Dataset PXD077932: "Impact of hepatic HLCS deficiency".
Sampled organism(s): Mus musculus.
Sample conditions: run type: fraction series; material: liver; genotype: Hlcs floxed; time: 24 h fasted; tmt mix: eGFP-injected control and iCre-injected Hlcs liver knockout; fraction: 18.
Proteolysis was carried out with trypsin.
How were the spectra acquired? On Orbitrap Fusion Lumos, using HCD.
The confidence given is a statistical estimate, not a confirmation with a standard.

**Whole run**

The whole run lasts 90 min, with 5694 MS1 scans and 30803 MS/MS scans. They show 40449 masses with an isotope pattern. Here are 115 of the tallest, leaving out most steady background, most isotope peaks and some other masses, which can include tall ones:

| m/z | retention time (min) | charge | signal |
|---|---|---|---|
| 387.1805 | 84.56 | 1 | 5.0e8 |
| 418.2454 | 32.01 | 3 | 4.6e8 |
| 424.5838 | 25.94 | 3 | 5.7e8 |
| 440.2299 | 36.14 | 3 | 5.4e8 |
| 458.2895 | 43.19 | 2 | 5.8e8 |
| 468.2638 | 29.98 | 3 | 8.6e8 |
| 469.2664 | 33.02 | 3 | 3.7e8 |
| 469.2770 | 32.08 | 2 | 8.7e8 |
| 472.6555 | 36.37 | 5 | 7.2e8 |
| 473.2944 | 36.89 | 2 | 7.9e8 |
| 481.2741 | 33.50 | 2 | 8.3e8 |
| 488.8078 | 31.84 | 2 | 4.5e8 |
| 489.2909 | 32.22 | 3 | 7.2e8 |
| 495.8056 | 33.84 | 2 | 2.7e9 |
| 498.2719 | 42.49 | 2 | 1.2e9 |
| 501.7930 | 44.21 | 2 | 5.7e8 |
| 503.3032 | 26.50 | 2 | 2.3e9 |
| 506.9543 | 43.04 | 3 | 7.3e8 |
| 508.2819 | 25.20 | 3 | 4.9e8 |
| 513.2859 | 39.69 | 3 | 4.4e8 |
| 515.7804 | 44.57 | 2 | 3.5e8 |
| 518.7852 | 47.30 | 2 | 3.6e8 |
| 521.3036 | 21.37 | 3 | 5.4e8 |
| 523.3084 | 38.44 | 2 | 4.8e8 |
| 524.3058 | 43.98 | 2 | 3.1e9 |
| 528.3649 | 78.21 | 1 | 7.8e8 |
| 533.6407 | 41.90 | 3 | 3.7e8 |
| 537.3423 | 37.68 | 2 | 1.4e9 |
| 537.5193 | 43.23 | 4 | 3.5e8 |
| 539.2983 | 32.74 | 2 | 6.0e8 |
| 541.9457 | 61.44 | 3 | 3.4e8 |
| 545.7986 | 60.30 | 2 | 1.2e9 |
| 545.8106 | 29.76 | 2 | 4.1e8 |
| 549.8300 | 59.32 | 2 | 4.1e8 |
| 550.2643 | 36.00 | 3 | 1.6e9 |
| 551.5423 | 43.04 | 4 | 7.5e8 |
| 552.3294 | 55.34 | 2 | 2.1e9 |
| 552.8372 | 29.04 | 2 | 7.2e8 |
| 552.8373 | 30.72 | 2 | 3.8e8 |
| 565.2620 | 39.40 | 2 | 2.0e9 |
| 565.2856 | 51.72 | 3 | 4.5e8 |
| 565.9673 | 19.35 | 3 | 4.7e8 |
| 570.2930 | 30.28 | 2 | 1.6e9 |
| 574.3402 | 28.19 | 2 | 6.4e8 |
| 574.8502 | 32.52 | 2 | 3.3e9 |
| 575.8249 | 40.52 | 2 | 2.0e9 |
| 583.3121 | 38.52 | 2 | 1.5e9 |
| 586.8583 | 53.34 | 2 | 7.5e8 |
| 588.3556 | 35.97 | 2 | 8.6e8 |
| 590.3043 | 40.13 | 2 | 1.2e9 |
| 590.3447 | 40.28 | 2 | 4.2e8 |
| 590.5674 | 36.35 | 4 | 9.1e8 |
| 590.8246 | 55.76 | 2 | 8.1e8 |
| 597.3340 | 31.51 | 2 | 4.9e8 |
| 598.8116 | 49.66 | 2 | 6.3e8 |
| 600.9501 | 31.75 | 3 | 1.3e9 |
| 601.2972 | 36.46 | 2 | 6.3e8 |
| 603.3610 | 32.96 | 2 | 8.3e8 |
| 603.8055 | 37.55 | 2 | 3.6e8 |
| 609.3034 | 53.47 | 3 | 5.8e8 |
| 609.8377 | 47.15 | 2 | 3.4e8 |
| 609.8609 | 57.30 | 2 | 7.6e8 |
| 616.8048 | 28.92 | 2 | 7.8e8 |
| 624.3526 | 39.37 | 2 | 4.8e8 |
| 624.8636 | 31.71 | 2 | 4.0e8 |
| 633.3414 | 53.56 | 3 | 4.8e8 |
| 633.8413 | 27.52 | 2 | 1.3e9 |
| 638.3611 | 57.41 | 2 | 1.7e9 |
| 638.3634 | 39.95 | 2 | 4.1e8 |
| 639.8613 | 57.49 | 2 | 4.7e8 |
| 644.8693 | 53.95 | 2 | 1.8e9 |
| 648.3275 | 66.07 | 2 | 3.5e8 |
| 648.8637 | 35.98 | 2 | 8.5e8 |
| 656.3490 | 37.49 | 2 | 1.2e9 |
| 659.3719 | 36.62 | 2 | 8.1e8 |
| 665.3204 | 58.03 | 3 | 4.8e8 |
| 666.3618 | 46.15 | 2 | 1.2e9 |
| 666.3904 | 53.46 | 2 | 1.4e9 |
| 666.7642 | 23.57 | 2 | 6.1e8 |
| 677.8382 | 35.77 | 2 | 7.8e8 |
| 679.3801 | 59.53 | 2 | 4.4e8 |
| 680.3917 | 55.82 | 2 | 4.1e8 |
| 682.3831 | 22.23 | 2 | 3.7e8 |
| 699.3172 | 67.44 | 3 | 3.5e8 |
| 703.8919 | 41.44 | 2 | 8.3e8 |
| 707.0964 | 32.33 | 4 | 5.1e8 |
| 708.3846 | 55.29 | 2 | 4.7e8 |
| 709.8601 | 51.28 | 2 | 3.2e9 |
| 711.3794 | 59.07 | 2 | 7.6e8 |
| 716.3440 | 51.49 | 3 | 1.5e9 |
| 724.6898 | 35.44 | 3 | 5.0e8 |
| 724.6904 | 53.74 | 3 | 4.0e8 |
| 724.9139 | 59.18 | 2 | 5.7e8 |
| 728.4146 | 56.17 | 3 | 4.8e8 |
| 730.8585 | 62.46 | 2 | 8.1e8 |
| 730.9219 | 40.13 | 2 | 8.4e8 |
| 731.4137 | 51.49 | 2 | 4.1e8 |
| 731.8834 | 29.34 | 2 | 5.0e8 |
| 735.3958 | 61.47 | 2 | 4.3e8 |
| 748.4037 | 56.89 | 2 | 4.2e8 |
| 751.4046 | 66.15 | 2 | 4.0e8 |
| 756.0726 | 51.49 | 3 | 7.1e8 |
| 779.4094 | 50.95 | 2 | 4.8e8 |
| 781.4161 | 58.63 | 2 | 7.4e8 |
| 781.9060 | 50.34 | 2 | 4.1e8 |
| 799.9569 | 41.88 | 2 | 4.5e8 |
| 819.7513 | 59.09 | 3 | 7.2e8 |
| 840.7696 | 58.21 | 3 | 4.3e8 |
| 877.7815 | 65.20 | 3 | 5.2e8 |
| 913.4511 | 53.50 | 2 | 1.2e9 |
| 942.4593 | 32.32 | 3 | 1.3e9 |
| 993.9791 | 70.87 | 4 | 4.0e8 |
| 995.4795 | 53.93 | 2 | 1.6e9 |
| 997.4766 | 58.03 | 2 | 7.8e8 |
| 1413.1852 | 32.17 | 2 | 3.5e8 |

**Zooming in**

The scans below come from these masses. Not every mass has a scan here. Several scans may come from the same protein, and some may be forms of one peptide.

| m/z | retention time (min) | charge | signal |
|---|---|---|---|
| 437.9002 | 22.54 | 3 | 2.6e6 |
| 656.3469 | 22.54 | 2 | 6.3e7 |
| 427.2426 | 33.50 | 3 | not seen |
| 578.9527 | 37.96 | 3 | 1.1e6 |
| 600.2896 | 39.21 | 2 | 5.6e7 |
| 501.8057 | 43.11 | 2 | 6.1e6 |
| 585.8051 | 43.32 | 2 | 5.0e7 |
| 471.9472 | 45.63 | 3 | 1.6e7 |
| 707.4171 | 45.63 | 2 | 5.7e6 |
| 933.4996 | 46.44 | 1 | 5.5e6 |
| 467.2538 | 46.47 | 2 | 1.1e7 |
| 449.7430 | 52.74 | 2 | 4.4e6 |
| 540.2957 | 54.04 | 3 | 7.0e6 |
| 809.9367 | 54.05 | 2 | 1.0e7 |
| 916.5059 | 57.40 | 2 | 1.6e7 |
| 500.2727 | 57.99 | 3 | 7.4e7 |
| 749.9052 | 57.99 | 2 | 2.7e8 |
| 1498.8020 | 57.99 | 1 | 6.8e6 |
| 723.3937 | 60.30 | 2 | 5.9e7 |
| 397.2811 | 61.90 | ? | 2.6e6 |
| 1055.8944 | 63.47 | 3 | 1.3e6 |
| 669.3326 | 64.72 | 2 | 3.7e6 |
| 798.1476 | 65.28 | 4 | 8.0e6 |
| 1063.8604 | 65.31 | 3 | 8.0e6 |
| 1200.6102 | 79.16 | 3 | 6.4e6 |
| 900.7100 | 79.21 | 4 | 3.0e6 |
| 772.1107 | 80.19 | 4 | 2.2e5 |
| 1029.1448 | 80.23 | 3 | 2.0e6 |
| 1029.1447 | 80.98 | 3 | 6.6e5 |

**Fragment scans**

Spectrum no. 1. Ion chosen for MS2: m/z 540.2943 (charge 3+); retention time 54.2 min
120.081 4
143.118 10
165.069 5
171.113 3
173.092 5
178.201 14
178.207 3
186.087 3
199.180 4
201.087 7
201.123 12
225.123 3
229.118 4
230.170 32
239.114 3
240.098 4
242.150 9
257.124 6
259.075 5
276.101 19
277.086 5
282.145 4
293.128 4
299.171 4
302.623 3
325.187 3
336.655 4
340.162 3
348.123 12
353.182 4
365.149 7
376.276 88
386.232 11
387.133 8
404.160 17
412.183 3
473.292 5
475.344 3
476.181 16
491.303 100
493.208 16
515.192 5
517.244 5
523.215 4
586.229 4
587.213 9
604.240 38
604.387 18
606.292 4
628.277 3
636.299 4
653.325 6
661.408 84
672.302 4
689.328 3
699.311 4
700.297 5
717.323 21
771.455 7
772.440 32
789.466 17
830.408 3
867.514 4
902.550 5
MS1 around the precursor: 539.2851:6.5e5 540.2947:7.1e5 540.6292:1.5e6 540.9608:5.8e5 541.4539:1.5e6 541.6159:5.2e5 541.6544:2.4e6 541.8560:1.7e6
Fragment assignments:
* 376.276 = y1
* 491.303 = y2
* 604.387 = y3
* 661.408 = y4
* 789.466 = y5
* 902.550 = y6
* 201.087 = b2
* 348.123 = b3
* 476.181 = b4
* 604.240 = b5
* 717.323 = b6
* 830.408 = b7
* 473.292 = y2-H2O
* 771.455 = y5-H2O
* 772.440 = y5-NH3
* 386.232 = y5-H2O²⁺
* 412.183 = b4-CH4SO
* 586.229 = b5-H2O
* 587.213 = b5-NH3
* 653.325 = b6-CH4SO
* 699.311 = b6-H2O
* 700.297 = b6-NH3
* 173.092 = a2
* 689.328 = a6
* 143.118 = internal GL-CO
* 171.113 = internal GL
* 186.087 = internal QG
* 201.123 = internal LD-CO
* 229.118 = internal LD
* 242.150 = internal QI
* 257.124 = internal QQ
* 259.075 = internal EM[Oxidation]-H2O
* 276.101 = internal M[Oxidation]Q
* 277.086 = internal EM[Oxidation]
* 299.171 = internal LQG
* 404.160 = internal M[Oxidation]QQ
* 517.244 = internal M[Oxidation]QQI
* 230.170 = tag ion
Matches:
1. AEM[Oxidation]QQILQGLDK[TMT6plex]	confident
From: Argininosuccinate lyase (Asl, Q91YI0)

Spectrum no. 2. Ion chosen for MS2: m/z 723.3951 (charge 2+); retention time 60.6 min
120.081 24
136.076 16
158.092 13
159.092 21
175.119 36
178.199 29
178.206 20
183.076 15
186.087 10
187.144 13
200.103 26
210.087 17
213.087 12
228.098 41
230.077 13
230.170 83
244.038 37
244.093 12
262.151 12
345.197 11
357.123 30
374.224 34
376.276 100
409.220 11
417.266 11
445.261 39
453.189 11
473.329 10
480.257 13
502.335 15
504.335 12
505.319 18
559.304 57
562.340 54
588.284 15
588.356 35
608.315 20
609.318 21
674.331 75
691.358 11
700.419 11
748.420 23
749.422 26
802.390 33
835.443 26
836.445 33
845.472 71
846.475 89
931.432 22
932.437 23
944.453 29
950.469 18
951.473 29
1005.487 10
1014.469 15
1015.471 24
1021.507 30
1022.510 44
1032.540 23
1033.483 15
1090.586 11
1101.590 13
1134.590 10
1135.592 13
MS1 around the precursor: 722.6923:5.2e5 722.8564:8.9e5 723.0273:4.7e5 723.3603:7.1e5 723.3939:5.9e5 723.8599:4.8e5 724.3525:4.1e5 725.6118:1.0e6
Fragment assignments:
* 175.119 = y1
* 502.335 = y4
* 1101.590 = y9
* 345.197 = b1
* 588.284 = b3
* 944.453 = b6
* 158.092 = y1-NH3
* 445.261 = a2
* 230.170 = tag ion
Matches:
1. [TMT6plex]-DQDLQDILTR	probable
From: Cytochrome P450 4A12A (Cyp4a12a, Q91WL5) (or a close relative)

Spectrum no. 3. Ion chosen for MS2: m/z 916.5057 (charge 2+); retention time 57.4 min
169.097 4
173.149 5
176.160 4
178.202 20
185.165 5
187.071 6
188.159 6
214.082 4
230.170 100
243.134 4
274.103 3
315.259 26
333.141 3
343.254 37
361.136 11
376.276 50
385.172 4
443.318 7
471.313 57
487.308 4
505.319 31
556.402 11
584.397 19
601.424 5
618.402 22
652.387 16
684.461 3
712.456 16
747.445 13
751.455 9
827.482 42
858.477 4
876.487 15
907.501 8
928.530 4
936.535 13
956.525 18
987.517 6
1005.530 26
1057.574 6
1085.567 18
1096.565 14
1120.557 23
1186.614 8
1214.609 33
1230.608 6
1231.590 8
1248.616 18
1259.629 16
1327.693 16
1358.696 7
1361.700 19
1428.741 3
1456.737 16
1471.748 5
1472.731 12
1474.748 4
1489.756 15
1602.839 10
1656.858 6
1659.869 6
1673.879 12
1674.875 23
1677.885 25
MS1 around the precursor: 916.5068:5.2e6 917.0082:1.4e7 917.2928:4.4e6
Fragment assignments:
* 376.276 = y1
* 505.319 = y2
* 618.402 = y3
* 747.445 = y4
* 876.487 = y5
* 1005.530 = y6
* 1120.557 = y7
* 1248.616 = y8
* 1361.700 = y9
* 1489.756 = y10
* 343.254 = b1
* 471.313 = b2
* 584.397 = b3
* 712.456 = b4
* 827.482 = b5
* 956.525 = b6
* 1085.567 = b7
* 1214.609 = b8
* 1327.693 = b9
* 1456.737 = b10
* 487.308 = y2-H2O
* 858.477 = y5-H2O
* 987.517 = y6-H2O
* 1230.608 = y8-H2O
* 1231.590 = y8-NH3
* 1471.748 = y10-H2O
* 1472.731 = y10-NH3
* 315.259 = a1
* 443.318 = a2
* 556.402 = a3
* 684.461 = a4
* 928.530 = a6
* 1057.574 = a7
* 1186.614 = a8
* 1428.741 = a10
* 907.501 = parent-H2O²⁺
* 243.134 = internal EL
* 230.170 = tag ion
Matches:
1. [TMT6plex]-IQLQDEEELEK[TMT6plex]	confident
From: Cytochrome P450 4A12A (Cyp4a12a, Q91WL5)

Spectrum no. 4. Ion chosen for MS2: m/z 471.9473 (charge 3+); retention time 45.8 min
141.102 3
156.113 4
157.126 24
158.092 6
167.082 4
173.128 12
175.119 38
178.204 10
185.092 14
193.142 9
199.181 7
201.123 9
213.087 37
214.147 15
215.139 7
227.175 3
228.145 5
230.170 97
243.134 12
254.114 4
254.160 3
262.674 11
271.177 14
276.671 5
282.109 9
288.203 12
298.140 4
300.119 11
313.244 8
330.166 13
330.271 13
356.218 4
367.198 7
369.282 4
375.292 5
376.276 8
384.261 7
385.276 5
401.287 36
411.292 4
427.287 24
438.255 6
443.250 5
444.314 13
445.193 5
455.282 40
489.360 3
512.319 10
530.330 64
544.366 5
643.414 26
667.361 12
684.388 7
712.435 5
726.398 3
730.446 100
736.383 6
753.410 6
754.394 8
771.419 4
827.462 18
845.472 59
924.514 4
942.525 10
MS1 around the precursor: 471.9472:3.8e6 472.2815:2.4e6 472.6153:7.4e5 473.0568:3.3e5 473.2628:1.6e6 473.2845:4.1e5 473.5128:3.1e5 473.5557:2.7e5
Fragment assignments:
* 175.119 = y1
* 288.203 = y2
* 401.287 = y3
* 530.330 = y4
* 643.414 = y5
* 730.446 = y6
* 845.472 = y7
* 942.525 = y8
* 684.388 = b4
* 771.419 = b5
* 158.092 = y1-NH3
* 271.177 = y2-NH3
* 384.261 = y3-NH3
* 512.319 = y4-H2O
* 712.435 = y6-H2O
* 827.462 = y7-H2O
* 924.514 = y8-H2O
* 455.282 = b2-NH3
* 228.145 = b2-NH3²⁺
* 276.671 = b3-NH3²⁺
* 667.361 = b4-NH3
* 753.410 = b5-H2O
* 754.394 = b5-NH3
* 330.271 = a1
* 444.314 = a2
* 173.128 = internal SL-CO
* 185.092 = internal PD-CO
* 199.181 = internal LI-CO
* 201.123 = internal SL
* 213.087 = internal PD
* 215.139 = internal LE-CO
* 227.175 = internal LI
* 243.134 = internal LE
* 282.109 = internal PDS-H2O
* 300.119 = internal PDS
* 330.166 = internal SLE
* 356.218 = internal LEL
* 443.250 = internal SLEL
* 445.193 = internal DSLE
* 230.170 = tag ion
Matches:
1. [TMT6plex]-KNPDSLELIR	probable
From: Argininosuccinate lyase (Asl, Q91YI0)

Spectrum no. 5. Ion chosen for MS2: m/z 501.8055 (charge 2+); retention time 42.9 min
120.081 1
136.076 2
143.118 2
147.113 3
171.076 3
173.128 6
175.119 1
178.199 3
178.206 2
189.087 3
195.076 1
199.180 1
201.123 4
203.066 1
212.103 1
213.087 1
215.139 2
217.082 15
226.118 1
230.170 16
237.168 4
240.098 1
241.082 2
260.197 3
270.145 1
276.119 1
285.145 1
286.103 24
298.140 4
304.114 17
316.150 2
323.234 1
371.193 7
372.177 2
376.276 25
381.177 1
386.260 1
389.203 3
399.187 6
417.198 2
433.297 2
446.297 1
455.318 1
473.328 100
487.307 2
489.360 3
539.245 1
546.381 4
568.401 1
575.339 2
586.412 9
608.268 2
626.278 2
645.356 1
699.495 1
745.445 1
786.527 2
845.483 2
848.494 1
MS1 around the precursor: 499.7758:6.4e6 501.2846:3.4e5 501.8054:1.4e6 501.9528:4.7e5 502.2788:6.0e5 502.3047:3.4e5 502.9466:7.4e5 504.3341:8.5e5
Fragment assignments:
* 376.276 = y1
* 473.328 = y2
* 586.412 = y3
* 699.495 = y4
* 786.527 = y5
* 217.082 = b2
* 304.114 = b3
* 417.198 = b4
* 455.318 = y2-H2O
* 568.401 = y3-H2O
* 286.103 = b3-H2O
* 399.187 = b4-H2O
* 189.087 = a2
* 276.119 = a3
* 389.203 = a4
* 173.128 = internal SL-CO
* 201.123 = internal SL
* 203.066 = internal DS
* 298.140 = internal DSL-H2O
* 316.150 = internal DSL
* 230.170 = tag ion
Matches:
1. TDSLLPK[TMT6plex]	confident
From: Large ribosomal subunit protein uL1m (Mrpl1, Q99N96)

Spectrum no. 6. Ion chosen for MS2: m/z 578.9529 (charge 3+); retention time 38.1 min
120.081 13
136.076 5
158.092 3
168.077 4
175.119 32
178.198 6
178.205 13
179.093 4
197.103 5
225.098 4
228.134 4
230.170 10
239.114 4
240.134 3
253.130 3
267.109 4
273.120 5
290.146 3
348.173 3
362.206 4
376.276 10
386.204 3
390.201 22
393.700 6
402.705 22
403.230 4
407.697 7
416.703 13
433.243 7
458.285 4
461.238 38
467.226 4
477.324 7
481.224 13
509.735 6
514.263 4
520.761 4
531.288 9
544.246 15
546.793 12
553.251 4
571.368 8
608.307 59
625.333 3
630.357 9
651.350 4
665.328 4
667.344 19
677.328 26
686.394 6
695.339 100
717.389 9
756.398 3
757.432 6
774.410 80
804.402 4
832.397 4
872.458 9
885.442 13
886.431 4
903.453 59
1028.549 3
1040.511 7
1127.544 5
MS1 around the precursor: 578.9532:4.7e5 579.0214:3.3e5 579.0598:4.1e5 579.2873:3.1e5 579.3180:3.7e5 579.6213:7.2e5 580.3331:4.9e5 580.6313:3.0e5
Fragment assignments:
* 175.119 = y1
* 290.146 = y2
* 403.230 = y3
* 531.288 = y4
* 630.357 = y5
* 717.389 = y6
* 774.410 = y7
* 903.453 = y8
* 1040.511 = y9
* 520.761 = y9²⁺
* 1127.544 = y10
* 390.201 = b1
* 461.238 = b2
* 608.307 = b3
* 695.339 = b4
* 832.397 = b5
* 416.703 = b5²⁺
* 481.224 = b6²⁺
* 509.735 = b7²⁺
* 553.251 = b8²⁺
* 158.092 = y1-NH3
* 273.120 = y2-NH3
* 386.204 = y3-NH3
* 514.263 = y4-NH3
* 756.398 = y7-H2O
* 885.442 = y8-H2O
* 886.431 = y8-NH3
* 677.328 = b4-H2O
* 407.697 = b5-H2O²⁺
* 544.246 = b8-H2O²⁺
* 362.206 = a1
* 433.243 = a2
* 667.344 = a4
* 804.402 = a5
* 197.103 = internal SH-CO
* 225.098 = internal SH
* 228.134 = internal VQ
* 239.114 = internal HE-CO
* 267.109 = internal HE
* 120.081 = imm(F)
* 230.170 = tag ion
Matches:
1. [TMT6plex]-C[Carbamidomethyl]AFSHEGSVQLDR	confident
From: Cytochrome P450 4A12A (Cyp4a12a, Q91WL5) (or a close relative)

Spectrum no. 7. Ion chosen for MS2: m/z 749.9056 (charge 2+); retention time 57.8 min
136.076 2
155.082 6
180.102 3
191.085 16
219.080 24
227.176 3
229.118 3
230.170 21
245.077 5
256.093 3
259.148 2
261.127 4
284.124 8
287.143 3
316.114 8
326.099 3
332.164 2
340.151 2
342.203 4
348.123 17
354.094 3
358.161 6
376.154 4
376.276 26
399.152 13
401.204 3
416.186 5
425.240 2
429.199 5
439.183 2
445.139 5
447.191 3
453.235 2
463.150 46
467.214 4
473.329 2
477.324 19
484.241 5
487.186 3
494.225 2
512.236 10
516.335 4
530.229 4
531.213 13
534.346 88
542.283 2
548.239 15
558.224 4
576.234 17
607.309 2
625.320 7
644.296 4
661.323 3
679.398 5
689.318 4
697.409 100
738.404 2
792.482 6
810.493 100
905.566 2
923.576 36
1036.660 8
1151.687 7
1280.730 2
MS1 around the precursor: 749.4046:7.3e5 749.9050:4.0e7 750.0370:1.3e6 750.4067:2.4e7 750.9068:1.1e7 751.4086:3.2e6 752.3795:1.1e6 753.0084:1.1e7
Fragment assignments:
* 376.276 = y1
* 477.324 = y2
* 534.346 = y3
* 697.409 = y4
* 810.493 = y5
* 923.576 = y6
* 1036.660 = y7
* 1151.687 = y8
* 1280.730 = y9
* 219.080 = b2
* 348.123 = b3
* 463.150 = b4
* 576.234 = b5
* 689.318 = b6
* 516.335 = y3-H2O
* 679.398 = y4-H2O
* 792.482 = y5-H2O
* 905.566 = y6-H2O
* 155.082 = b2-CH4SO
* 284.124 = b3-CH4SO
* 399.152 = b4-CH4SO
* 445.139 = b4-H2O
* 512.236 = b5-CH4SO
* 558.224 = b5-H2O
* 625.320 = b6-CH4SO
* 738.404 = b7-CH4SO
* 191.085 = a2
* 548.239 = a5
* 661.323 = a6
* 227.176 = internal LI
* 229.118 = internal DL
* 245.077 = internal ED
* 316.114 = internal AED
* 340.151 = internal EDL-H2O
* 342.203 = internal DLI
* 358.161 = internal EDL
* 429.199 = internal AEDL
* 136.076 = imm(Y)
* 230.170 = tag ion
Matches:
1. M[Oxidation]AEDLILYGTK[TMT6plex]	confident
From: Argininosuccinate lyase (Asl, Q91YI0)

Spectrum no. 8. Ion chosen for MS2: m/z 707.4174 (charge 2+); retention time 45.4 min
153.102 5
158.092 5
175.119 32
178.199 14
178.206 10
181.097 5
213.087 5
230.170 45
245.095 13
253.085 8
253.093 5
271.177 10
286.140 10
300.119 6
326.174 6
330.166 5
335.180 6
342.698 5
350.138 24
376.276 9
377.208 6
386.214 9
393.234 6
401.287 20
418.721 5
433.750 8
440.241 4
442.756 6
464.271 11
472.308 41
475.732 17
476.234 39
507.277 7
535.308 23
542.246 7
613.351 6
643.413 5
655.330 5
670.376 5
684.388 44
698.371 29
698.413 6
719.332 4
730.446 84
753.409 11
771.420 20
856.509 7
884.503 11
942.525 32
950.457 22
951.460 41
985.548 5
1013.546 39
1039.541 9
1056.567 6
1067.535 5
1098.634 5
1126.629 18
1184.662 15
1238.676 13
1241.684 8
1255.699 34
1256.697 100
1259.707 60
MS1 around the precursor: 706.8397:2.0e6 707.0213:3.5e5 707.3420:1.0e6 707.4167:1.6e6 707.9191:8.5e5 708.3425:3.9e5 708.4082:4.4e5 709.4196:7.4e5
The same neutral mass as scan 4, in a different charge state and at about the same time. A modification may sit on another residue here, which would move the fragments between the two sites. Shared peaks include that scan's b4, b5, y1, y3, y5, y6 and y8.
Fragment assignments:
* 175.119 = y1
* 401.287 = y3
* 643.413 = y5
* 730.446 = y6
* 942.525 = y8
* 1056.567 = y9
* 472.308 = b2
* 684.388 = b4
* 771.420 = b5
* 386.214 = b5²⁺
* 884.503 = b6
* 442.756 = b6²⁺
* 1013.546 = b7
* 507.277 = b7²⁺
* 1126.629 = b8
* 158.092 = y1-NH3
* 271.177 = y2-NH3
* 1039.541 = y9-NH3
* 753.409 = b5-H2O
* 377.208 = b5-H2O²⁺
* 433.750 = b6-H2O²⁺
* 856.509 = a6
* 985.548 = a7
* 1098.634 = a8
* 698.413 = parent-H2O²⁺
* 300.119 = internal PDS
* 330.166 = internal SLE
* 542.246 = internal PDSLE
* 655.330 = internal PDSLEL
* 230.170 = tag ion
Matches:
1. K[TMT6plex]NPDSLELIR	likely
2. [TMT6plex]-KNPDSLELIR	unlikely
From: Argininosuccinate lyase (Asl, Q91YI0)

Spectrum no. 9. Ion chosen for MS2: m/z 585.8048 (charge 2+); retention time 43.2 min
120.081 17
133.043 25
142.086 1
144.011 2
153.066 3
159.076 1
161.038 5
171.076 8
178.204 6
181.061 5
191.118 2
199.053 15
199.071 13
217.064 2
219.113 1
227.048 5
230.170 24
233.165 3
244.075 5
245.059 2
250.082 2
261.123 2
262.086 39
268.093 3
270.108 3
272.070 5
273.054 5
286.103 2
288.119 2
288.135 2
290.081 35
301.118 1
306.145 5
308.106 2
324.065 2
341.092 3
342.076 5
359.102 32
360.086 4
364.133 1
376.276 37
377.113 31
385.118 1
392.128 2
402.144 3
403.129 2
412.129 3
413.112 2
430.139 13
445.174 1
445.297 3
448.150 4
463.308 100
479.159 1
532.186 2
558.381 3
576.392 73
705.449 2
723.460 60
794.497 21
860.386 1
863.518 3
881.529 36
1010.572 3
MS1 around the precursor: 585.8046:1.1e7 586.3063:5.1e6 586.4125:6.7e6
Fragment assignments:
* 376.276 = y1
* 463.308 = y2
* 576.392 = y3
* 723.460 = y4
* 794.497 = y5
* 881.529 = y6
* 1010.572 = y7
* 290.081 = b2
* 377.113 = b3
* 448.150 = b4
* 445.297 = y2-H2O
* 558.381 = y3-H2O
* 705.449 = y4-H2O
* 863.518 = y6-H2O
* 272.070 = b2-H2O
* 359.102 = b3-H2O
* 430.139 = b4-H2O
* 133.043 = a1
* 262.086 = a2
* 159.076 = internal SA
* 191.118 = internal AF-CO
* 219.113 = internal AF
* 270.108 = internal ESA-H2O
* 288.119 = internal ESA
* 288.135 = internal SAF-H2O
* 306.145 = internal SAF
* 120.081 = imm(F)
* 230.170 = tag ion
Matches:
1. C[Carbamidomethyl]ESAFLSK[TMT6plex]	confident
From: Large ribosomal subunit protein eL24 (Rpl24, Q8BP67)

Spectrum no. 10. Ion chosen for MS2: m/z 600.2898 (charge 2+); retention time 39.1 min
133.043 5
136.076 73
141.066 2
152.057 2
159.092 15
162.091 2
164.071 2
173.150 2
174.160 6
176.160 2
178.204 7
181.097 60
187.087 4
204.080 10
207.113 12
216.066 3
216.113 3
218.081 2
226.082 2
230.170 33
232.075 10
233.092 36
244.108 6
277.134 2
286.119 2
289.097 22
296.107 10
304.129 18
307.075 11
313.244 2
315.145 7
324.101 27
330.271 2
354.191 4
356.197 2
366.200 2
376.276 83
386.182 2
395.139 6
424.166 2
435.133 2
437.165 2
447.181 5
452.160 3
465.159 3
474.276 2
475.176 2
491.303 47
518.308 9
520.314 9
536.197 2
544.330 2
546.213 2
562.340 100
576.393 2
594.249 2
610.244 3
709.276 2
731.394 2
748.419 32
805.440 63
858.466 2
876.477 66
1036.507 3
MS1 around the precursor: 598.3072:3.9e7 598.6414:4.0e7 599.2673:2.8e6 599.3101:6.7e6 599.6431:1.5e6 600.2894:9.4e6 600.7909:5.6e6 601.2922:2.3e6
Fragment assignments:
* 376.276 = y1
* 491.303 = y2
* 562.340 = y3
* 748.419 = y4
* 805.440 = y5
* 876.477 = y6
* 1036.507 = y7
* 324.101 = b2
* 395.139 = b3
* 452.160 = b4
* 709.276 = b6
* 474.276 = y2-NH3
* 544.330 = y3-H2O
* 731.394 = y4-NH3
* 366.200 = y4-NH3²⁺
* 858.466 = y6-H2O
* 296.107 = a2
* 424.166 = a4
* 204.080 = internal C[Carbamidomethyl]A-CO
* 216.113 = internal GW-CO
* 232.075 = internal C[Carbamidomethyl]A
* 244.108 = internal GW
* 289.097 = internal C[Carbamidomethyl]AG
* 315.145 = internal AGW
* 386.182 = internal AGWA
* 475.176 = internal C[Carbamidomethyl]AGW
* 133.043 = imm(C(cam))
* 136.076 = imm(Y)
* 159.092 = imm(W)
* 230.170 = tag ion
Matches:
1. YC[Carbamidomethyl]AGWADK[TMT6plex]	confident
From: Aldehyde dehydrogenase 1A1 (Aldh1a1, P24549)

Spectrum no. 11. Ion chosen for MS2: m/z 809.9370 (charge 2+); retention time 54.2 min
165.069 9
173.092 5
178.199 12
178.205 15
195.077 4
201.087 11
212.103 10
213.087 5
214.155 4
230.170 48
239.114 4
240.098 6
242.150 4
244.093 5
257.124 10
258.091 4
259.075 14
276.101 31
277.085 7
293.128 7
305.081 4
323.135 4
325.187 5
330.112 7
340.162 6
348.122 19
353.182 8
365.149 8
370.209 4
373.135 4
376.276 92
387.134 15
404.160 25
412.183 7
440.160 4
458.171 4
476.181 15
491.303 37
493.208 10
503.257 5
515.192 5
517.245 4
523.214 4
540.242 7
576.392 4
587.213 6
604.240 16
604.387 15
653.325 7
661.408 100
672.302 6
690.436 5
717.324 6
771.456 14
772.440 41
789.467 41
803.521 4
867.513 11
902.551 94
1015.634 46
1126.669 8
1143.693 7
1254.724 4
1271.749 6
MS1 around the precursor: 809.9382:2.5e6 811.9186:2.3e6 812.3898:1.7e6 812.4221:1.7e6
Same neutral mass as scan 1, at another charge and at about the same time. The peaks in common include that scan's b5, b6, y1, y2, y3, y4, y5 and y6.
Fragment assignments:
* 376.276 = y1
* 491.303 = y2
* 604.387 = y3
* 661.408 = y4
* 789.467 = y5
* 902.551 = y6
* 1015.634 = y7
* 1143.693 = y8
* 1271.749 = y9
* 201.087 = b2
* 348.122 = b3
* 476.181 = b4
* 604.240 = b5
* 717.324 = b6
* 771.456 = y5-H2O
* 772.440 = y5-NH3
* 1126.669 = y8-NH3
* 1254.724 = y9-NH3
* 330.112 = b3-H2O
* 412.183 = b4-CH4SO
* 458.171 = b4-H2O
* 540.242 = b5-CH4SO
* 587.213 = b5-NH3
* 653.325 = b6-CH4SO
* 173.092 = a2
* 214.155 = internal QI-CO
* 242.150 = internal QI
* 257.124 = internal QQ
* 259.075 = internal EM[Oxidation]-H2O
* 276.101 = internal M[Oxidation]Q
* 277.085 = internal EM[Oxidation]
* 370.209 = internal QQI
* 404.160 = internal M[Oxidation]QQ
* 517.245 = internal M[Oxidation]QQI
* 230.170 = tag ion
Matches:
1. AEM[Oxidation]QQILQGLDK[TMT6plex]	confident
From: Argininosuccinate lyase (Asl, Q91YI0)

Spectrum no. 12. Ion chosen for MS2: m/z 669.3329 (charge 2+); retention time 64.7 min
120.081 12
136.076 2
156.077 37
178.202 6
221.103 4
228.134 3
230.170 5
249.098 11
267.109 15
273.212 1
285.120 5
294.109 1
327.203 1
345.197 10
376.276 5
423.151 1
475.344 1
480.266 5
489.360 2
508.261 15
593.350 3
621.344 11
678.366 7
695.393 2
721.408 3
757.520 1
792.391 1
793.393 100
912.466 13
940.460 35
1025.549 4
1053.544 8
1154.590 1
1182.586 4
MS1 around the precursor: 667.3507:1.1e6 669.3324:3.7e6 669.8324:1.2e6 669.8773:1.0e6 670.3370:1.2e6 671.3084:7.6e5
Fragment assignments:
* 156.077 = y1
* 285.120 = y2
* 345.197 = b1
* 508.261 = b2
* 621.344 = b3
* 678.366 = b4
* 793.393 = b5
* 940.460 = b6
* 1053.544 = b7
* 1182.586 = b8
* 267.109 = y2-H2O
* 480.266 = a2
* 593.350 = a3
* 912.466 = a6
* 1025.549 = a7
* 1154.590 = a8
* 120.081 = imm(F)
* 136.076 = imm(Y)
* 230.170 = tag ion
Matches:
1. [TMT6plex]-DYLGDFIEH	confident
From: Transcriptional activator protein Pur-alpha (Pura, P42669)

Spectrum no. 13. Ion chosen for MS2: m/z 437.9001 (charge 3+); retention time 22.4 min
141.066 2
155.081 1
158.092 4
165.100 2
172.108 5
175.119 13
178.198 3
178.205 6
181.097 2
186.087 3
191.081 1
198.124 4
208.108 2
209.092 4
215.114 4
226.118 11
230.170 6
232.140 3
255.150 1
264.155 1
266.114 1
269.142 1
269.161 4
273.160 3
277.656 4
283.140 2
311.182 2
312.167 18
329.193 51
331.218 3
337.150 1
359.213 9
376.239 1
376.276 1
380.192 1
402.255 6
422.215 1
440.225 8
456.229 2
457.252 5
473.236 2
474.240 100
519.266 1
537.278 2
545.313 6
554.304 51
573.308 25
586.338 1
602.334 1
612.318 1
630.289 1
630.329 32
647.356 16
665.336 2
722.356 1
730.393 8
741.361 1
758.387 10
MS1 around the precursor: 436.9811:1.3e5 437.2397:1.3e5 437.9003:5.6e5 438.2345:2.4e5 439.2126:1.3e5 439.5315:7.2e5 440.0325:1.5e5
Fragment assignments:
* 175.119 = y1
* 232.140 = y2
* 329.193 = y3
* 165.100 = y3²⁺
* 457.252 = y4
* 554.304 = y5
* 277.656 = y5²⁺
* 359.213 = b1
* 474.240 = b2
* 573.308 = b3
* 630.329 = b4
* 758.387 = b5
* 158.092 = y1-NH3
* 215.114 = y2-NH3
* 311.182 = y3-H2O
* 312.167 = y3-NH3
* 440.225 = y4-NH3
* 537.278 = y5-NH3
* 269.142 = y5-NH3²⁺
* 665.336 = y6-NH3
* 722.356 = y7-NH3
* 456.229 = b2-H2O
* 612.318 = b4-H2O
* 741.361 = b5-NH3
* 331.218 = a1
* 545.313 = a3
* 602.334 = a4
* 730.393 = a5
* 155.081 = internal PG
* 186.087 = internal GQ
* 198.124 = internal QP-CO
* 226.118 = internal QP
* 283.140 = internal GQP
* 380.192 = internal PQPG
* 230.170 = tag ion
Matches:
1. [TMT6plex]-EDVGQPQPGR	confident
From: Transgelin-2 (Tagln2, Q9WVA4)

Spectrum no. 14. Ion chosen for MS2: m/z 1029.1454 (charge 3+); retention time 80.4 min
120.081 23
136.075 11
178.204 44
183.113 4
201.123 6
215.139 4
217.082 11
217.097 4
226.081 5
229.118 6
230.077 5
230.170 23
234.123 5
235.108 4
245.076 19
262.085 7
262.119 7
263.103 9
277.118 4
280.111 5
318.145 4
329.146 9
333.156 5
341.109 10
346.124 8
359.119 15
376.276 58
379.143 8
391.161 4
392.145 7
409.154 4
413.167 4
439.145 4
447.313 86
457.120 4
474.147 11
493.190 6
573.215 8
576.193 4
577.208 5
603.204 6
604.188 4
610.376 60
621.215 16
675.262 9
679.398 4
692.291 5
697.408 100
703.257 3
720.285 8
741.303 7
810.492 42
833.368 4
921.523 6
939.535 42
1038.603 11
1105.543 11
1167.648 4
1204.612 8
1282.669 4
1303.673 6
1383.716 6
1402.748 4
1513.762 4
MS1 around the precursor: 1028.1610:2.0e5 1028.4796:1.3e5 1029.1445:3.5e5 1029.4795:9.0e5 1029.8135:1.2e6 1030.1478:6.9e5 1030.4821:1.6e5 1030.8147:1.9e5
Fragment assignments:
* 376.276 = y1
* 447.313 = y2
* 610.376 = y3
* 697.408 = y4
* 810.492 = y5
* 939.535 = y6
* 1038.603 = y7
* 1167.648 = y8
* 1282.669 = y9
* 1383.716 = y10
* 263.103 = b2
* 392.145 = b3
* 621.215 = b5
* 720.285 = b6
* 833.368 = b7
* 679.398 = y4-H2O
* 921.523 = y6-H2O
* 603.204 = b5-H2O
* 604.188 = b5-NH3
* 703.257 = b6-NH3
* 235.108 = a2
* 692.291 = a6
* 183.113 = internal LS-H2O
* 201.123 = internal LS
* 215.139 = internal IT
* 217.082 = internal TD
* 229.118 = internal EV
* 230.077 = internal ND
* 234.123 = internal NF-CO
* 245.076 = internal DE
* 262.085 = internal TC[Carbamidomethyl]
* 262.119 = internal NF
* 277.118 = internal FE
* 329.146 = internal NDV
* 333.156 = internal FAN
* 341.109 = internal DEN-H2O
* 346.124 = internal ETD
* 359.119 = internal DEN
* 379.143 = internal C[Carbamidomethyl]FA
* 391.161 = internal NFE
* 409.154 = internal TC[Carbamidomethyl]F
* 474.147 = internal DEND
* 493.190 = internal C[Carbamidomethyl]FAN
* 120.081 = imm(F)
* 136.075 = imm(Y)
* 230.170 = tag ion
Matches:
1. FDENDVITC[Carbamidomethyl]FANFETDEVELSYAK[TMT6plex]	confident
From: Heterogeneous nuclear ribonucleoprotein U (Hnrnpu, Q8VEK3)

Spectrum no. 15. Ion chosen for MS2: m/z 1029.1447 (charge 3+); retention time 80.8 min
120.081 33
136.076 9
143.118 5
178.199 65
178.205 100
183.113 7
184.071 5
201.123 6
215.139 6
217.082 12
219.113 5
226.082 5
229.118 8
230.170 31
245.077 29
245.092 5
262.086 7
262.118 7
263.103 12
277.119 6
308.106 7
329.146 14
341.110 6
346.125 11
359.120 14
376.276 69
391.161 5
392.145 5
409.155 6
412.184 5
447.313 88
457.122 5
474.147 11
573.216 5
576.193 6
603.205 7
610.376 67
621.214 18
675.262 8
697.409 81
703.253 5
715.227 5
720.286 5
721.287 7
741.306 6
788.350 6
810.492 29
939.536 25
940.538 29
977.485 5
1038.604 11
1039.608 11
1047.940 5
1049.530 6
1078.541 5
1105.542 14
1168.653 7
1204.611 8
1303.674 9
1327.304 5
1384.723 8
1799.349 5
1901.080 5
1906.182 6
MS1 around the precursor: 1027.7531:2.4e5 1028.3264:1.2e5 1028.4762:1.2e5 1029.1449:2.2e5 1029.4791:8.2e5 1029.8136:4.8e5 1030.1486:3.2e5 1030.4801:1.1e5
The same precursor as scan 14 and at about the same time. Recurring here: that scan's b6, y1, y2, y3, y4, y5, y6 and y7.
Fragment assignments:
* 376.276 = y1
* 447.313 = y2
* 610.376 = y3
* 697.409 = y4
* 810.492 = y5
* 939.536 = y6
* 1038.604 = y7
* 263.103 = b2
* 392.145 = b3
* 621.214 = b5
* 720.286 = b6
* 245.092 = b2-H2O
* 603.205 = b5-H2O
* 703.253 = b6-NH3
* 183.113 = internal LS-H2O
* 201.123 = internal LS
* 215.139 = internal IT
* 217.082 = internal TD
* 219.113 = internal FA
* 229.118 = internal EV
* 245.077 = internal DE
* 262.086 = internal TC[Carbamidomethyl]
* 262.118 = internal NF
* 277.119 = internal FE
* 308.106 = internal C[Carbamidomethyl]F
* 329.146 = internal NDV
* 341.110 = internal DEN-H2O
* 346.125 = internal ETD
* 359.120 = internal DEN
* 391.161 = internal NFE
* 409.155 = internal TC[Carbamidomethyl]F
* 474.147 = internal DEND
* 120.081 = imm(F)
* 136.076 = imm(Y)
* 230.170 = tag ion
* 940.538 = y6+i
* 1039.608 = y7+i
Matches:
1. FDENDVITC[Carbamidomethyl]FANFETDEVELSYAK[TMT6plex]	probable
From: Heterogeneous nuclear ribonucleoprotein U (Hnrnpu, Q8VEK3)

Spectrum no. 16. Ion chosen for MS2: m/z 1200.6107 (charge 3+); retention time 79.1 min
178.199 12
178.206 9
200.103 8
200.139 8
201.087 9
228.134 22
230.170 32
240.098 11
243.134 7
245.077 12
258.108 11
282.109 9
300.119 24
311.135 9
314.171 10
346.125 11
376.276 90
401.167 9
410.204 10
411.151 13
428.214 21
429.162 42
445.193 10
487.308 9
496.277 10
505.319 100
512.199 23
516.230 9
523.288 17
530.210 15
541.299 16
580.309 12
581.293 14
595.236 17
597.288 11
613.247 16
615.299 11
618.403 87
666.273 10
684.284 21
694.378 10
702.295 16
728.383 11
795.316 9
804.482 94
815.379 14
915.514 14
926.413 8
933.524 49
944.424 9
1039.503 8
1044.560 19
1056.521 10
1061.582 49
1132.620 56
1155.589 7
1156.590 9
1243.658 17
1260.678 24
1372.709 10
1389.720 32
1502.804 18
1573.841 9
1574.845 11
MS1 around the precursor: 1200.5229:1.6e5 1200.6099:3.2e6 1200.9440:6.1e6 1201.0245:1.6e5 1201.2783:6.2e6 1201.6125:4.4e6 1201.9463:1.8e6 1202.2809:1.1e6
Fragment assignments:
* 376.276 = y1
* 505.319 = y2
* 618.403 = y3
* 804.482 = y4
* 933.524 = y5
* 1061.582 = y6
* 1132.620 = y7
* 1260.678 = y8
* 1389.720 = y9
* 1502.804 = y10
* 1573.841 = y11
* 201.087 = b2
* 314.171 = b3
* 428.214 = b4
* 541.299 = b5
* 1056.521 = b10
* 1155.589 = b11
* 487.308 = y2-H2O
* 915.514 = y5-H2O
* 1044.560 = y6-NH3
* 1243.658 = y8-NH3
* 410.204 = b4-H2O
* 523.288 = b5-H2O
* 580.309 = b6-H2O
* 581.293 = b6-NH3
* 694.378 = b7-NH3
* 1039.503 = b10-NH3
* 200.103 = internal QA
* 200.139 = internal LN-CO
* 228.134 = internal LN
* 240.098 = internal EQ-H2O
* 243.134 = internal LE
* 245.077 = internal DE
* 258.108 = internal EQ
* 282.109 = internal PSD-H2O
* 300.119 = internal PSD
* 346.125 = internal TDE
* 429.162 = internal PSDE
* 445.193 = internal TDEV
* 530.210 = internal PSDET
* 230.170 = tag ion
* 1156.590 = b11+i
* 1574.845 = y11+i
Matches:
1. EALNIGLTDEVLQPSDETTALEQAQEWLEK[TMT6plex]	confident
From: Ethylmalonyl-CoA decarboxylase (Echdc1, Q9D9V3)

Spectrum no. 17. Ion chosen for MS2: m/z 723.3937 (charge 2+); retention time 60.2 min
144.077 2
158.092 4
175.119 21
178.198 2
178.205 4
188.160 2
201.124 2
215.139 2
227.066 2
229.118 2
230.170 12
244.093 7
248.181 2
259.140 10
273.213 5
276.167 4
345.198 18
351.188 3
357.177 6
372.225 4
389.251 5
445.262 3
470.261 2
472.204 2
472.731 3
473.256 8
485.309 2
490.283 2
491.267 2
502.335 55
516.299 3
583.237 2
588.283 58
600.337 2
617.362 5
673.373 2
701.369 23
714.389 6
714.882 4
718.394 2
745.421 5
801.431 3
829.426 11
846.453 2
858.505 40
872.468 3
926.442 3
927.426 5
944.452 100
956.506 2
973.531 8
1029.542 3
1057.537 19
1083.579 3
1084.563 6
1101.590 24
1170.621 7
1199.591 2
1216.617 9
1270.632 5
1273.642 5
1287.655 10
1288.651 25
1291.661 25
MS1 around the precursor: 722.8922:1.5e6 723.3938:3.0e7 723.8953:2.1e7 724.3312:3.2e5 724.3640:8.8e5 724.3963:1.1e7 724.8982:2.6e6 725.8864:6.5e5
The same precursor as scan 2 and at about the same time. Shared peaks include that scan's b1, b3, b6, y1, y4 and y9.
Fragment assignments:
* 175.119 = y1
* 276.167 = y2
* 389.251 = y3
* 502.335 = y4
* 617.362 = y5
* 745.421 = y6
* 858.505 = y7
* 973.531 = y8
* 1101.590 = y9
* 345.198 = b1
* 473.256 = b2
* 588.283 = b3
* 701.369 = b4
* 829.426 = b5
* 944.452 = b6
* 1057.537 = b7
* 1170.621 = b8
* 158.092 = y1-NH3
* 259.140 = y2-NH3
* 372.225 = y3-NH3
* 485.309 = y4-NH3
* 600.337 = y5-NH3
* 956.506 = y8-NH3
* 1083.579 = y9-H2O
* 1084.563 = y9-NH3
* 926.442 = b6-H2O
* 927.426 = b6-NH3
* 445.262 = a2
* 673.373 = a4
* 801.431 = a5
* 1029.542 = a7
* 714.389 = parent-H2O²⁺
* 714.882 = parent-NH3²⁺
* 201.124 = internal DL-CO
* 215.139 = internal LT
* 229.118 = internal DL
* 244.093 = internal QD
* 357.177 = internal QDL
* 470.261 = internal LQDI
* 472.204 = internal DLQD
* 230.170 = tag ion
Matches:
1. [TMT6plex]-DQDLQDILTR	confident
From: Cytochrome P450 4A12A (Cyp4a12a, Q91WL5) (or a close relative)

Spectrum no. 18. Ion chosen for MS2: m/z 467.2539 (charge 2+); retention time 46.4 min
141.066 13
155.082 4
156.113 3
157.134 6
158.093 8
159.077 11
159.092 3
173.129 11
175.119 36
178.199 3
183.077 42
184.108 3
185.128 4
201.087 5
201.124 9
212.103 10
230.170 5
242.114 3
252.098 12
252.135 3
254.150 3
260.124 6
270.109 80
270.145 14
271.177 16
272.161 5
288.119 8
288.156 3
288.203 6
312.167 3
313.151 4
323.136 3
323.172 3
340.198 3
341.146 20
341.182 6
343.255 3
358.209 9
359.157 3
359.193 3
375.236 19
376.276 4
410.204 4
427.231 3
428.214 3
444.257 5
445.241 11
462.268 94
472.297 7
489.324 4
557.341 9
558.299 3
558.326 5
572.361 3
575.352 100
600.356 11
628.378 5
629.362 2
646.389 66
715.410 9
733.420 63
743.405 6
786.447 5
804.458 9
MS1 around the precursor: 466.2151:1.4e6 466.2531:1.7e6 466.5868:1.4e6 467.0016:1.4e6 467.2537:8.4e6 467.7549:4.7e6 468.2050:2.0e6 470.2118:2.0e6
Fragment assignments:
* 175.119 = y1
* 288.203 = y2
* 375.236 = y3
* 462.268 = y4
* 575.352 = y5
* 646.389 = y6
* 733.420 = y7
* 804.458 = y8
* 201.087 = b2
* 288.119 = b3
* 359.157 = b4
* 158.093 = y1-NH3
* 271.177 = y2-NH3
* 358.209 = y3-NH3
* 444.257 = y4-H2O
* 445.241 = y4-NH3
* 557.341 = y5-H2O
* 558.326 = y5-NH3
* 628.378 = y6-H2O
* 629.362 = y6-NH3
* 715.410 = y7-H2O
* 786.447 = y8-H2O
* 183.077 = b2-H2O
* 270.109 = b3-H2O
* 341.146 = b4-H2O
* 260.124 = a3
* 141.066 = internal AS-H2O
* 157.134 = internal AL-CO
* 159.077 = internal AS
* 173.129 = internal LS-CO
* 185.128 = internal AL
* 201.124 = internal LS
* 254.150 = internal SAL-H2O
* 270.145 = internal LSS-H2O
* 272.161 = internal SAL
* 288.156 = internal LSS
* 359.193 = internal SALS
Matches:
1. [Acetyl]-SASALSSIR	confident
From: Cytochrome P450 4A12A (Cyp4a12a, Q91WL5) (or a close relative)

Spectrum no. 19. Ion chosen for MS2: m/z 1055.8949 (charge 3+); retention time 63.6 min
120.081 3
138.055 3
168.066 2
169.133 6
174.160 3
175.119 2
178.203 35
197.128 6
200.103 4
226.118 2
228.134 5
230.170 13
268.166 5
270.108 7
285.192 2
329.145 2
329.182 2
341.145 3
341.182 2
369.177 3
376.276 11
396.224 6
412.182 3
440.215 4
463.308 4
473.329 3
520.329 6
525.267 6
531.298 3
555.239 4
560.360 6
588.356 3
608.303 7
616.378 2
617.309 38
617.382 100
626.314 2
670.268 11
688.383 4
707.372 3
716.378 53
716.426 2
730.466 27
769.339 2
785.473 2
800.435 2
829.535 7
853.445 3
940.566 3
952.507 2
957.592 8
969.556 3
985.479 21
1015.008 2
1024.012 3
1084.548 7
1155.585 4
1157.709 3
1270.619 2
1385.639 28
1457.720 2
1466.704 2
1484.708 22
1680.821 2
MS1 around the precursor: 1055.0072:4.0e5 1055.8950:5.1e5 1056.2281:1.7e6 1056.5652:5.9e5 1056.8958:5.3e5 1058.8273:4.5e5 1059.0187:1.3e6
Fragment assignments:
* 376.276 = y1
* 463.308 = y2
* 520.329 = y3
* 617.382 = y4
* 730.466 = y5
* 829.535 = y6
* 957.592 = y7
* 1157.709 = y9
* 617.309 = b4
* 716.378 = b5
* 985.479 = b8
* 1084.548 = b9
* 1155.585 = b10
* 1270.619 = b11
* 1385.639 = b12
* 1484.708 = b13
* 1680.821 = b15
* 940.566 = y7-NH3
* 1466.704 = b13-H2O
* 688.383 = a5
* 169.133 = internal VP-CO
* 197.128 = internal VP
* 200.103 = internal AQ
* 228.134 = internal VQ
* 268.166 = internal PVA
* 270.108 = internal PGD
* 329.145 = internal AQE
* 329.182 = internal TVQ
* 369.177 = internal DVPG
* 396.224 = internal PVAQ
* 440.215 = internal PGDVA
* 525.267 = internal PVAQE
* 555.239 = internal PGDVAD
* 626.314 = internal PVAQET
* 230.170 = tag ion
Matches:
1. [TMT6plex]-ANSDVPGDVADDVPVAQETVQVIPGSK[TMT6plex]	confident
From: Oxysterol-binding protein-related protein 2 (Osbpl2, Q8BX94)

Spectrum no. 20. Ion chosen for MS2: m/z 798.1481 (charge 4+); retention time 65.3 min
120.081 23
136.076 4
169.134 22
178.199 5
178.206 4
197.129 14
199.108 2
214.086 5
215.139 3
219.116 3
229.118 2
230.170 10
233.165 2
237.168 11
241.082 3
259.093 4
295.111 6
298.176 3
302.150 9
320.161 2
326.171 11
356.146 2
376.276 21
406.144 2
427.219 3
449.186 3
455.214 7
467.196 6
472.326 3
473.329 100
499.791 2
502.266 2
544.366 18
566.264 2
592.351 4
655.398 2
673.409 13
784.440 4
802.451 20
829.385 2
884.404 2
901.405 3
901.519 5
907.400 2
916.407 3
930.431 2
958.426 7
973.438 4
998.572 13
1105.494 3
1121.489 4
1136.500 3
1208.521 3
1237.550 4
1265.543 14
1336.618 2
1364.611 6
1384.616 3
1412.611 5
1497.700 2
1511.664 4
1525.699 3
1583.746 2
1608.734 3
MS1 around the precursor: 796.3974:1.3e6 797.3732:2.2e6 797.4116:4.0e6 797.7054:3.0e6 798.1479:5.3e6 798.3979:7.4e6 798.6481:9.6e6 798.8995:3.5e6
Fragment assignments:
* 376.276 = y1
* 473.329 = y2
* 237.168 = y2²⁺
* 544.366 = y3
* 673.409 = y4
* 802.451 = y5
* 901.519 = y6
* 998.572 = y7
* 499.791 = y7²⁺
* 320.161 = b3
* 467.196 = b4
* 566.264 = b5
* 655.398 = y4-H2O
* 784.440 = y5-H2O
* 302.150 = b3-H2O
* 449.186 = b4-H2O
* 502.266 = b5-CH4SO
* 169.134 = internal PV-CO
* 197.129 = internal PV
* 199.108 = internal TP
* 215.139 = internal LT
* 229.118 = internal VE
* 241.082 = internal EE-H2O
* 259.093 = internal EE
* 295.111 = internal FM[Oxidation]
* 298.176 = internal TPV
* 326.171 = internal PVE
* 356.146 = internal PEE
* 427.219 = internal TPVE
* 455.214 = internal PVEE
* 120.081 = imm(F)
* 136.076 = imm(Y)
* 230.170 = tag ion
Matches:
1. ATFM[Oxidation]VGSYGPRPEEYEFLTPVEEAPK[TMT6plex]	probable
From: Rho GDP-dissociation inhibitor 2 (Arhgdib, Q61599)

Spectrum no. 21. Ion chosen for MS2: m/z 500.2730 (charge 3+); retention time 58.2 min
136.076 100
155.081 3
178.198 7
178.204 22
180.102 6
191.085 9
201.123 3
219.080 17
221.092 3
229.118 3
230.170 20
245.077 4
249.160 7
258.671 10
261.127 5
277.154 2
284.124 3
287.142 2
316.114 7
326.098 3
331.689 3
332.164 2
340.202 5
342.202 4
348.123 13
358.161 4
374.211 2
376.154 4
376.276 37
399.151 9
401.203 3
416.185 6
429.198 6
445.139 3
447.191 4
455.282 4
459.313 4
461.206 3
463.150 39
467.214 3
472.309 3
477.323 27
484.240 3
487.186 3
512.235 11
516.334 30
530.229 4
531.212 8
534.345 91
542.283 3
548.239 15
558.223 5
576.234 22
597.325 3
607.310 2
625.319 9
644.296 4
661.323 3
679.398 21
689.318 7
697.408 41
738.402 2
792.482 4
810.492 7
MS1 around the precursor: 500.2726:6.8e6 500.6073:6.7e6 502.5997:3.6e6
Same neutral mass as scan 7, at another charge and at about the same time. Shared peaks include that scan's b4, b5, b6, y1, y2, y3, y4 and y5.
Fragment assignments:
* 376.276 = y1
* 477.323 = y2
* 534.345 = y3
* 697.408 = y4
* 810.492 = y5
* 219.080 = b2
* 348.123 = b3
* 463.150 = b4
* 576.234 = b5
* 689.318 = b6
* 459.313 = y2-H2O
* 516.334 = y3-H2O
* 258.671 = y3-H2O²⁺
* 679.398 = y4-H2O
* 340.202 = y4-H2O²⁺
* 792.482 = y5-H2O
* 155.081 = b2-CH4SO
* 284.124 = b3-CH4SO
* 399.151 = b4-CH4SO
* 445.139 = b4-H2O
* 512.235 = b5-CH4SO
* 558.223 = b5-H2O
* 625.319 = b6-CH4SO
* 738.402 = b7-CH4SO
* 191.085 = a2
* 548.239 = a5
* 661.323 = a6
* 201.123 = internal DL-CO
* 221.092 = internal YG
* 229.118 = internal DL
* 245.077 = internal ED
* 249.160 = internal LY-CO
* 277.154 = internal LY
* 316.114 = internal AED
* 342.202 = internal DLI
* 358.161 = internal EDL
* 429.198 = internal AEDL
* 136.076 = imm(Y)
* 230.170 = tag ion
Matches:
1. M[Oxidation]AEDLILYGTK[TMT6plex]	confident
From: Argininosuccinate lyase (Asl, Q91YI0)

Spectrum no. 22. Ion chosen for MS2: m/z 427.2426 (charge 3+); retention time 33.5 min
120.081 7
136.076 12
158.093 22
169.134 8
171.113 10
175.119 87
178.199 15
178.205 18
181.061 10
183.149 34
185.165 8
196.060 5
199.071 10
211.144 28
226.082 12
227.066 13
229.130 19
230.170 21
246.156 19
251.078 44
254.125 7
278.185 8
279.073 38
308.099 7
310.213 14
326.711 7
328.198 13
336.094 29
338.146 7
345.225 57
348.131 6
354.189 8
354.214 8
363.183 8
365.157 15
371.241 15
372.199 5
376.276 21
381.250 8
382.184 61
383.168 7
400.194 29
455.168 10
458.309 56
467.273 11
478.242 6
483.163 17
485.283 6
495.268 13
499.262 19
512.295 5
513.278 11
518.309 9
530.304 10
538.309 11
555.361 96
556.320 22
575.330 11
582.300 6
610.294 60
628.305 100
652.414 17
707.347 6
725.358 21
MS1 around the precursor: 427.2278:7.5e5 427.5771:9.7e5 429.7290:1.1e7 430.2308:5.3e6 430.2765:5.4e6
Fragment assignments:
* 175.119 = y1
* 246.156 = y2
* 345.225 = y3
* 458.309 = y4
* 555.361 = y5
* 278.185 = y5²⁺
* 652.414 = y6
* 326.711 = y6²⁺
* 400.194 = b3
* 513.278 = b4
* 628.305 = b5
* 725.358 = b6
* 363.183 = b6²⁺
* 158.093 = y1-NH3
* 229.130 = y2-NH3
* 328.198 = y3-NH3
* 226.082 = b2-H2O
* 227.066 = b2-NH3
* 382.184 = b3-H2O
* 383.168 = b3-NH3
* 495.268 = b4-H2O
* 610.294 = b5-H2O
* 707.347 = b6-H2O
* 372.199 = a3
* 485.283 = a4
* 171.113 = internal VA
* 183.149 = internal PI-CO
* 211.144 = internal PI
* 310.213 = internal PIV
* 381.250 = internal PIVA
* 499.262 = internal NRLD
Matches:
1. ENRLDPPIVAR	confident
From: Coagulation factor V (F5, O88783)

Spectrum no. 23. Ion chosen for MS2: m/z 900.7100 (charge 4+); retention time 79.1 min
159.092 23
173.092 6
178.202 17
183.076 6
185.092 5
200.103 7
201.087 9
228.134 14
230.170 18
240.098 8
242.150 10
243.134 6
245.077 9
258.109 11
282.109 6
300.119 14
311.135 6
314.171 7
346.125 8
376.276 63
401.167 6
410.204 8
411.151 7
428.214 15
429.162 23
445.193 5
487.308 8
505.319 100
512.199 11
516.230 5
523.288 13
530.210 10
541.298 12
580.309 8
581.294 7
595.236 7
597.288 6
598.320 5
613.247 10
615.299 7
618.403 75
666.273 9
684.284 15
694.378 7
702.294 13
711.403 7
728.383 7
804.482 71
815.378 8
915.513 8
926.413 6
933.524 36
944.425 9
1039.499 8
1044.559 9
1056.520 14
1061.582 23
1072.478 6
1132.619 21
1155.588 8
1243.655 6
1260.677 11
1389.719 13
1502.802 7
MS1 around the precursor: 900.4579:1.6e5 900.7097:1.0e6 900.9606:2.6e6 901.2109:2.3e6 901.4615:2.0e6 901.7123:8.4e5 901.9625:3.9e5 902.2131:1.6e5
Same neutral mass as scan 16, in a different charge state and at about the same time. Shared peaks include scan 16's y3, y4, y5, y6, y7, y8, y9 and y10.
Fragment assignments:
* 376.276 = y1
* 505.319 = y2
* 618.403 = y3
* 804.482 = y4
* 933.524 = y5
* 1061.582 = y6
* 1132.619 = y7
* 1260.677 = y8
* 1389.719 = y9
* 1502.802 = y10
* 201.087 = b2
* 314.171 = b3
* 428.214 = b4
* 541.298 = b5
* 598.320 = b6
* 711.403 = b7
* 1056.520 = b10
* 1155.588 = b11
* 487.308 = y2-H2O
* 915.513 = y5-H2O
* 1044.559 = y6-NH3
* 1243.655 = y8-NH3
* 183.076 = b2-H2O
* 410.204 = b4-H2O
* 523.288 = b5-H2O
* 580.309 = b6-H2O
* 581.294 = b6-NH3
* 694.378 = b7-NH3
* 1039.499 = b10-NH3
* 173.092 = a2
* 185.092 = internal PS
* 200.103 = internal QA
* 228.134 = internal LN
* 240.098 = internal EQ-H2O
* 242.150 = internal LQ
* 243.134 = internal LE
* 245.077 = internal DE
* 258.109 = internal EQ
* 282.109 = internal PSD-H2O
* 300.119 = internal PSD
* 346.125 = internal TDE
* 429.162 = internal PSDE
* 445.193 = internal TDEV
* 530.210 = internal PSDET
* 159.092 = imm(W)
* 230.170 = tag ion
Matches:
1. EALNIGLTDEVLQPSDETTALEQAQEWLEK[TMT6plex]	confident
From: Ethylmalonyl-CoA decarboxylase (Echdc1, Q9D9V3)

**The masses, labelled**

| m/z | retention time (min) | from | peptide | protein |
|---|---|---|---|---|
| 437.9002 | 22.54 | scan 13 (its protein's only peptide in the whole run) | [TMT6plex]-EDVGQPQPGR | Tagln2 (rests on one peptide) |
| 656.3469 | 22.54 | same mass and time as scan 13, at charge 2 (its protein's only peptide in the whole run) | [TMT6plex]-EDVGQPQPGR | Tagln2 (rests on one peptide) |
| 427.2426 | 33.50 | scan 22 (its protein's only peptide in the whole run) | ENRLDPPIVAR | F5 (rests on one peptide) |
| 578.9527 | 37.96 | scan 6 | [TMT6plex]-C[Carbamidomethyl]AFSHEGSVQLDR | Cyp4a12a (or a close relative) |
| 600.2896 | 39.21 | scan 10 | YC[Carbamidomethyl]AGWADK[TMT6plex] | Aldh1a1 |
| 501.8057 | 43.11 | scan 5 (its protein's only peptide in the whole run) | TDSLLPK[TMT6plex] | Mrpl1 (rests on one peptide) |
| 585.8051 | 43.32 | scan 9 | C[Carbamidomethyl]ESAFLSK[TMT6plex] | Rpl24 |
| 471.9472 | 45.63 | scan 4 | [TMT6plex]-KNPDSLELIR | Asl |
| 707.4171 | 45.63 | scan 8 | K[TMT6plex]NPDSLELIR (site uncertain) | Asl |
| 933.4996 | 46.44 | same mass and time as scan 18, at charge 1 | [Acetyl]-SASALSSIR | Cyp4a12a (or a close relative) |
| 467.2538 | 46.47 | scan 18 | [Acetyl]-SASALSSIR | Cyp4a12a (or a close relative) |
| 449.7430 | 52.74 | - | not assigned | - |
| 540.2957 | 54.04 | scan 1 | AEM[Oxidation]QQILQGLDK[TMT6plex] | Asl |
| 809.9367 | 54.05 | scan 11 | AEM[Oxidation]QQILQGLDK[TMT6plex] | Asl |
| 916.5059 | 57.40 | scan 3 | [TMT6plex]-IQLQDEEELEK[TMT6plex] | Cyp4a12a |
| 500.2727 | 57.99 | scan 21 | M[Oxidation]AEDLILYGTK[TMT6plex] | Asl |
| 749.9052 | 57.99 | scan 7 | M[Oxidation]AEDLILYGTK[TMT6plex] | Asl |
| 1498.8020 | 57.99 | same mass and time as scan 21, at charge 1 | M[Oxidation]AEDLILYGTK[TMT6plex] | Asl |
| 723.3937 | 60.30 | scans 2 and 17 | [TMT6plex]-DQDLQDILTR | Cyp4a12a (or a close relative) |
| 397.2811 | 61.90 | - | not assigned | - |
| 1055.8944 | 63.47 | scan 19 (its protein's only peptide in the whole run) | [TMT6plex]-ANSDVPGDVADDVPVAQETVQVIPGSK[TMT6plex] | Osbpl2 (rests on one peptide) |
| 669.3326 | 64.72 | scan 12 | [TMT6plex]-DYLGDFIEH | Pura |
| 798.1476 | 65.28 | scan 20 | ATFM[Oxidation]VGSYGPRPEEYEFLTPVEEAPK[TMT6plex] | Arhgdib |
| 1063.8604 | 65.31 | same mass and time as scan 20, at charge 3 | ATFM[Oxidation]VGSYGPRPEEYEFLTPVEEAPK[TMT6plex] | Arhgdib |
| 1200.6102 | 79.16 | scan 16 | EALNIGLTDEVLQPSDETTALEQAQEWLEK[TMT6plex] | Echdc1 |
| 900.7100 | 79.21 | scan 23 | EALNIGLTDEVLQPSDETTALEQAQEWLEK[TMT6plex] | Echdc1 |
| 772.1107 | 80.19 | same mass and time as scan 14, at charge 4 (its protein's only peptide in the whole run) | FDENDVITC[Carbamidomethyl]FANFETDEVELSYAK[TMT6plex] | Hnrnpu (rests on one peptide) |
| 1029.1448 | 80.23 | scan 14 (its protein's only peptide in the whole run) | FDENDVITC[Carbamidomethyl]FANFETDEVELSYAK[TMT6plex] | Hnrnpu (rests on one peptide) |
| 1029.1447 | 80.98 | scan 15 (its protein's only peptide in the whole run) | FDENDVITC[Carbamidomethyl]FANFETDEVELSYAK[TMT6plex] | Hnrnpu (rests on one peptide) |

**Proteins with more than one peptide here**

- Scans 1, 4, 7, 8, 11 and 21: 3 peptides of Argininosuccinate lyase (Asl, Q91YI0). These scans cover residues 58-69, 256-266 and 288-297 of its 464 residues.
- Scans 2, 3, 6, 17 and 18: 4 peptides of Cytochrome P450 4A12A (Cyp4a12a, Q91WL5). These scans cover residues 2-10, 67-76, 198-210 and 270-280 of its 508 residues. 3 of the peptides could also come from a close relative.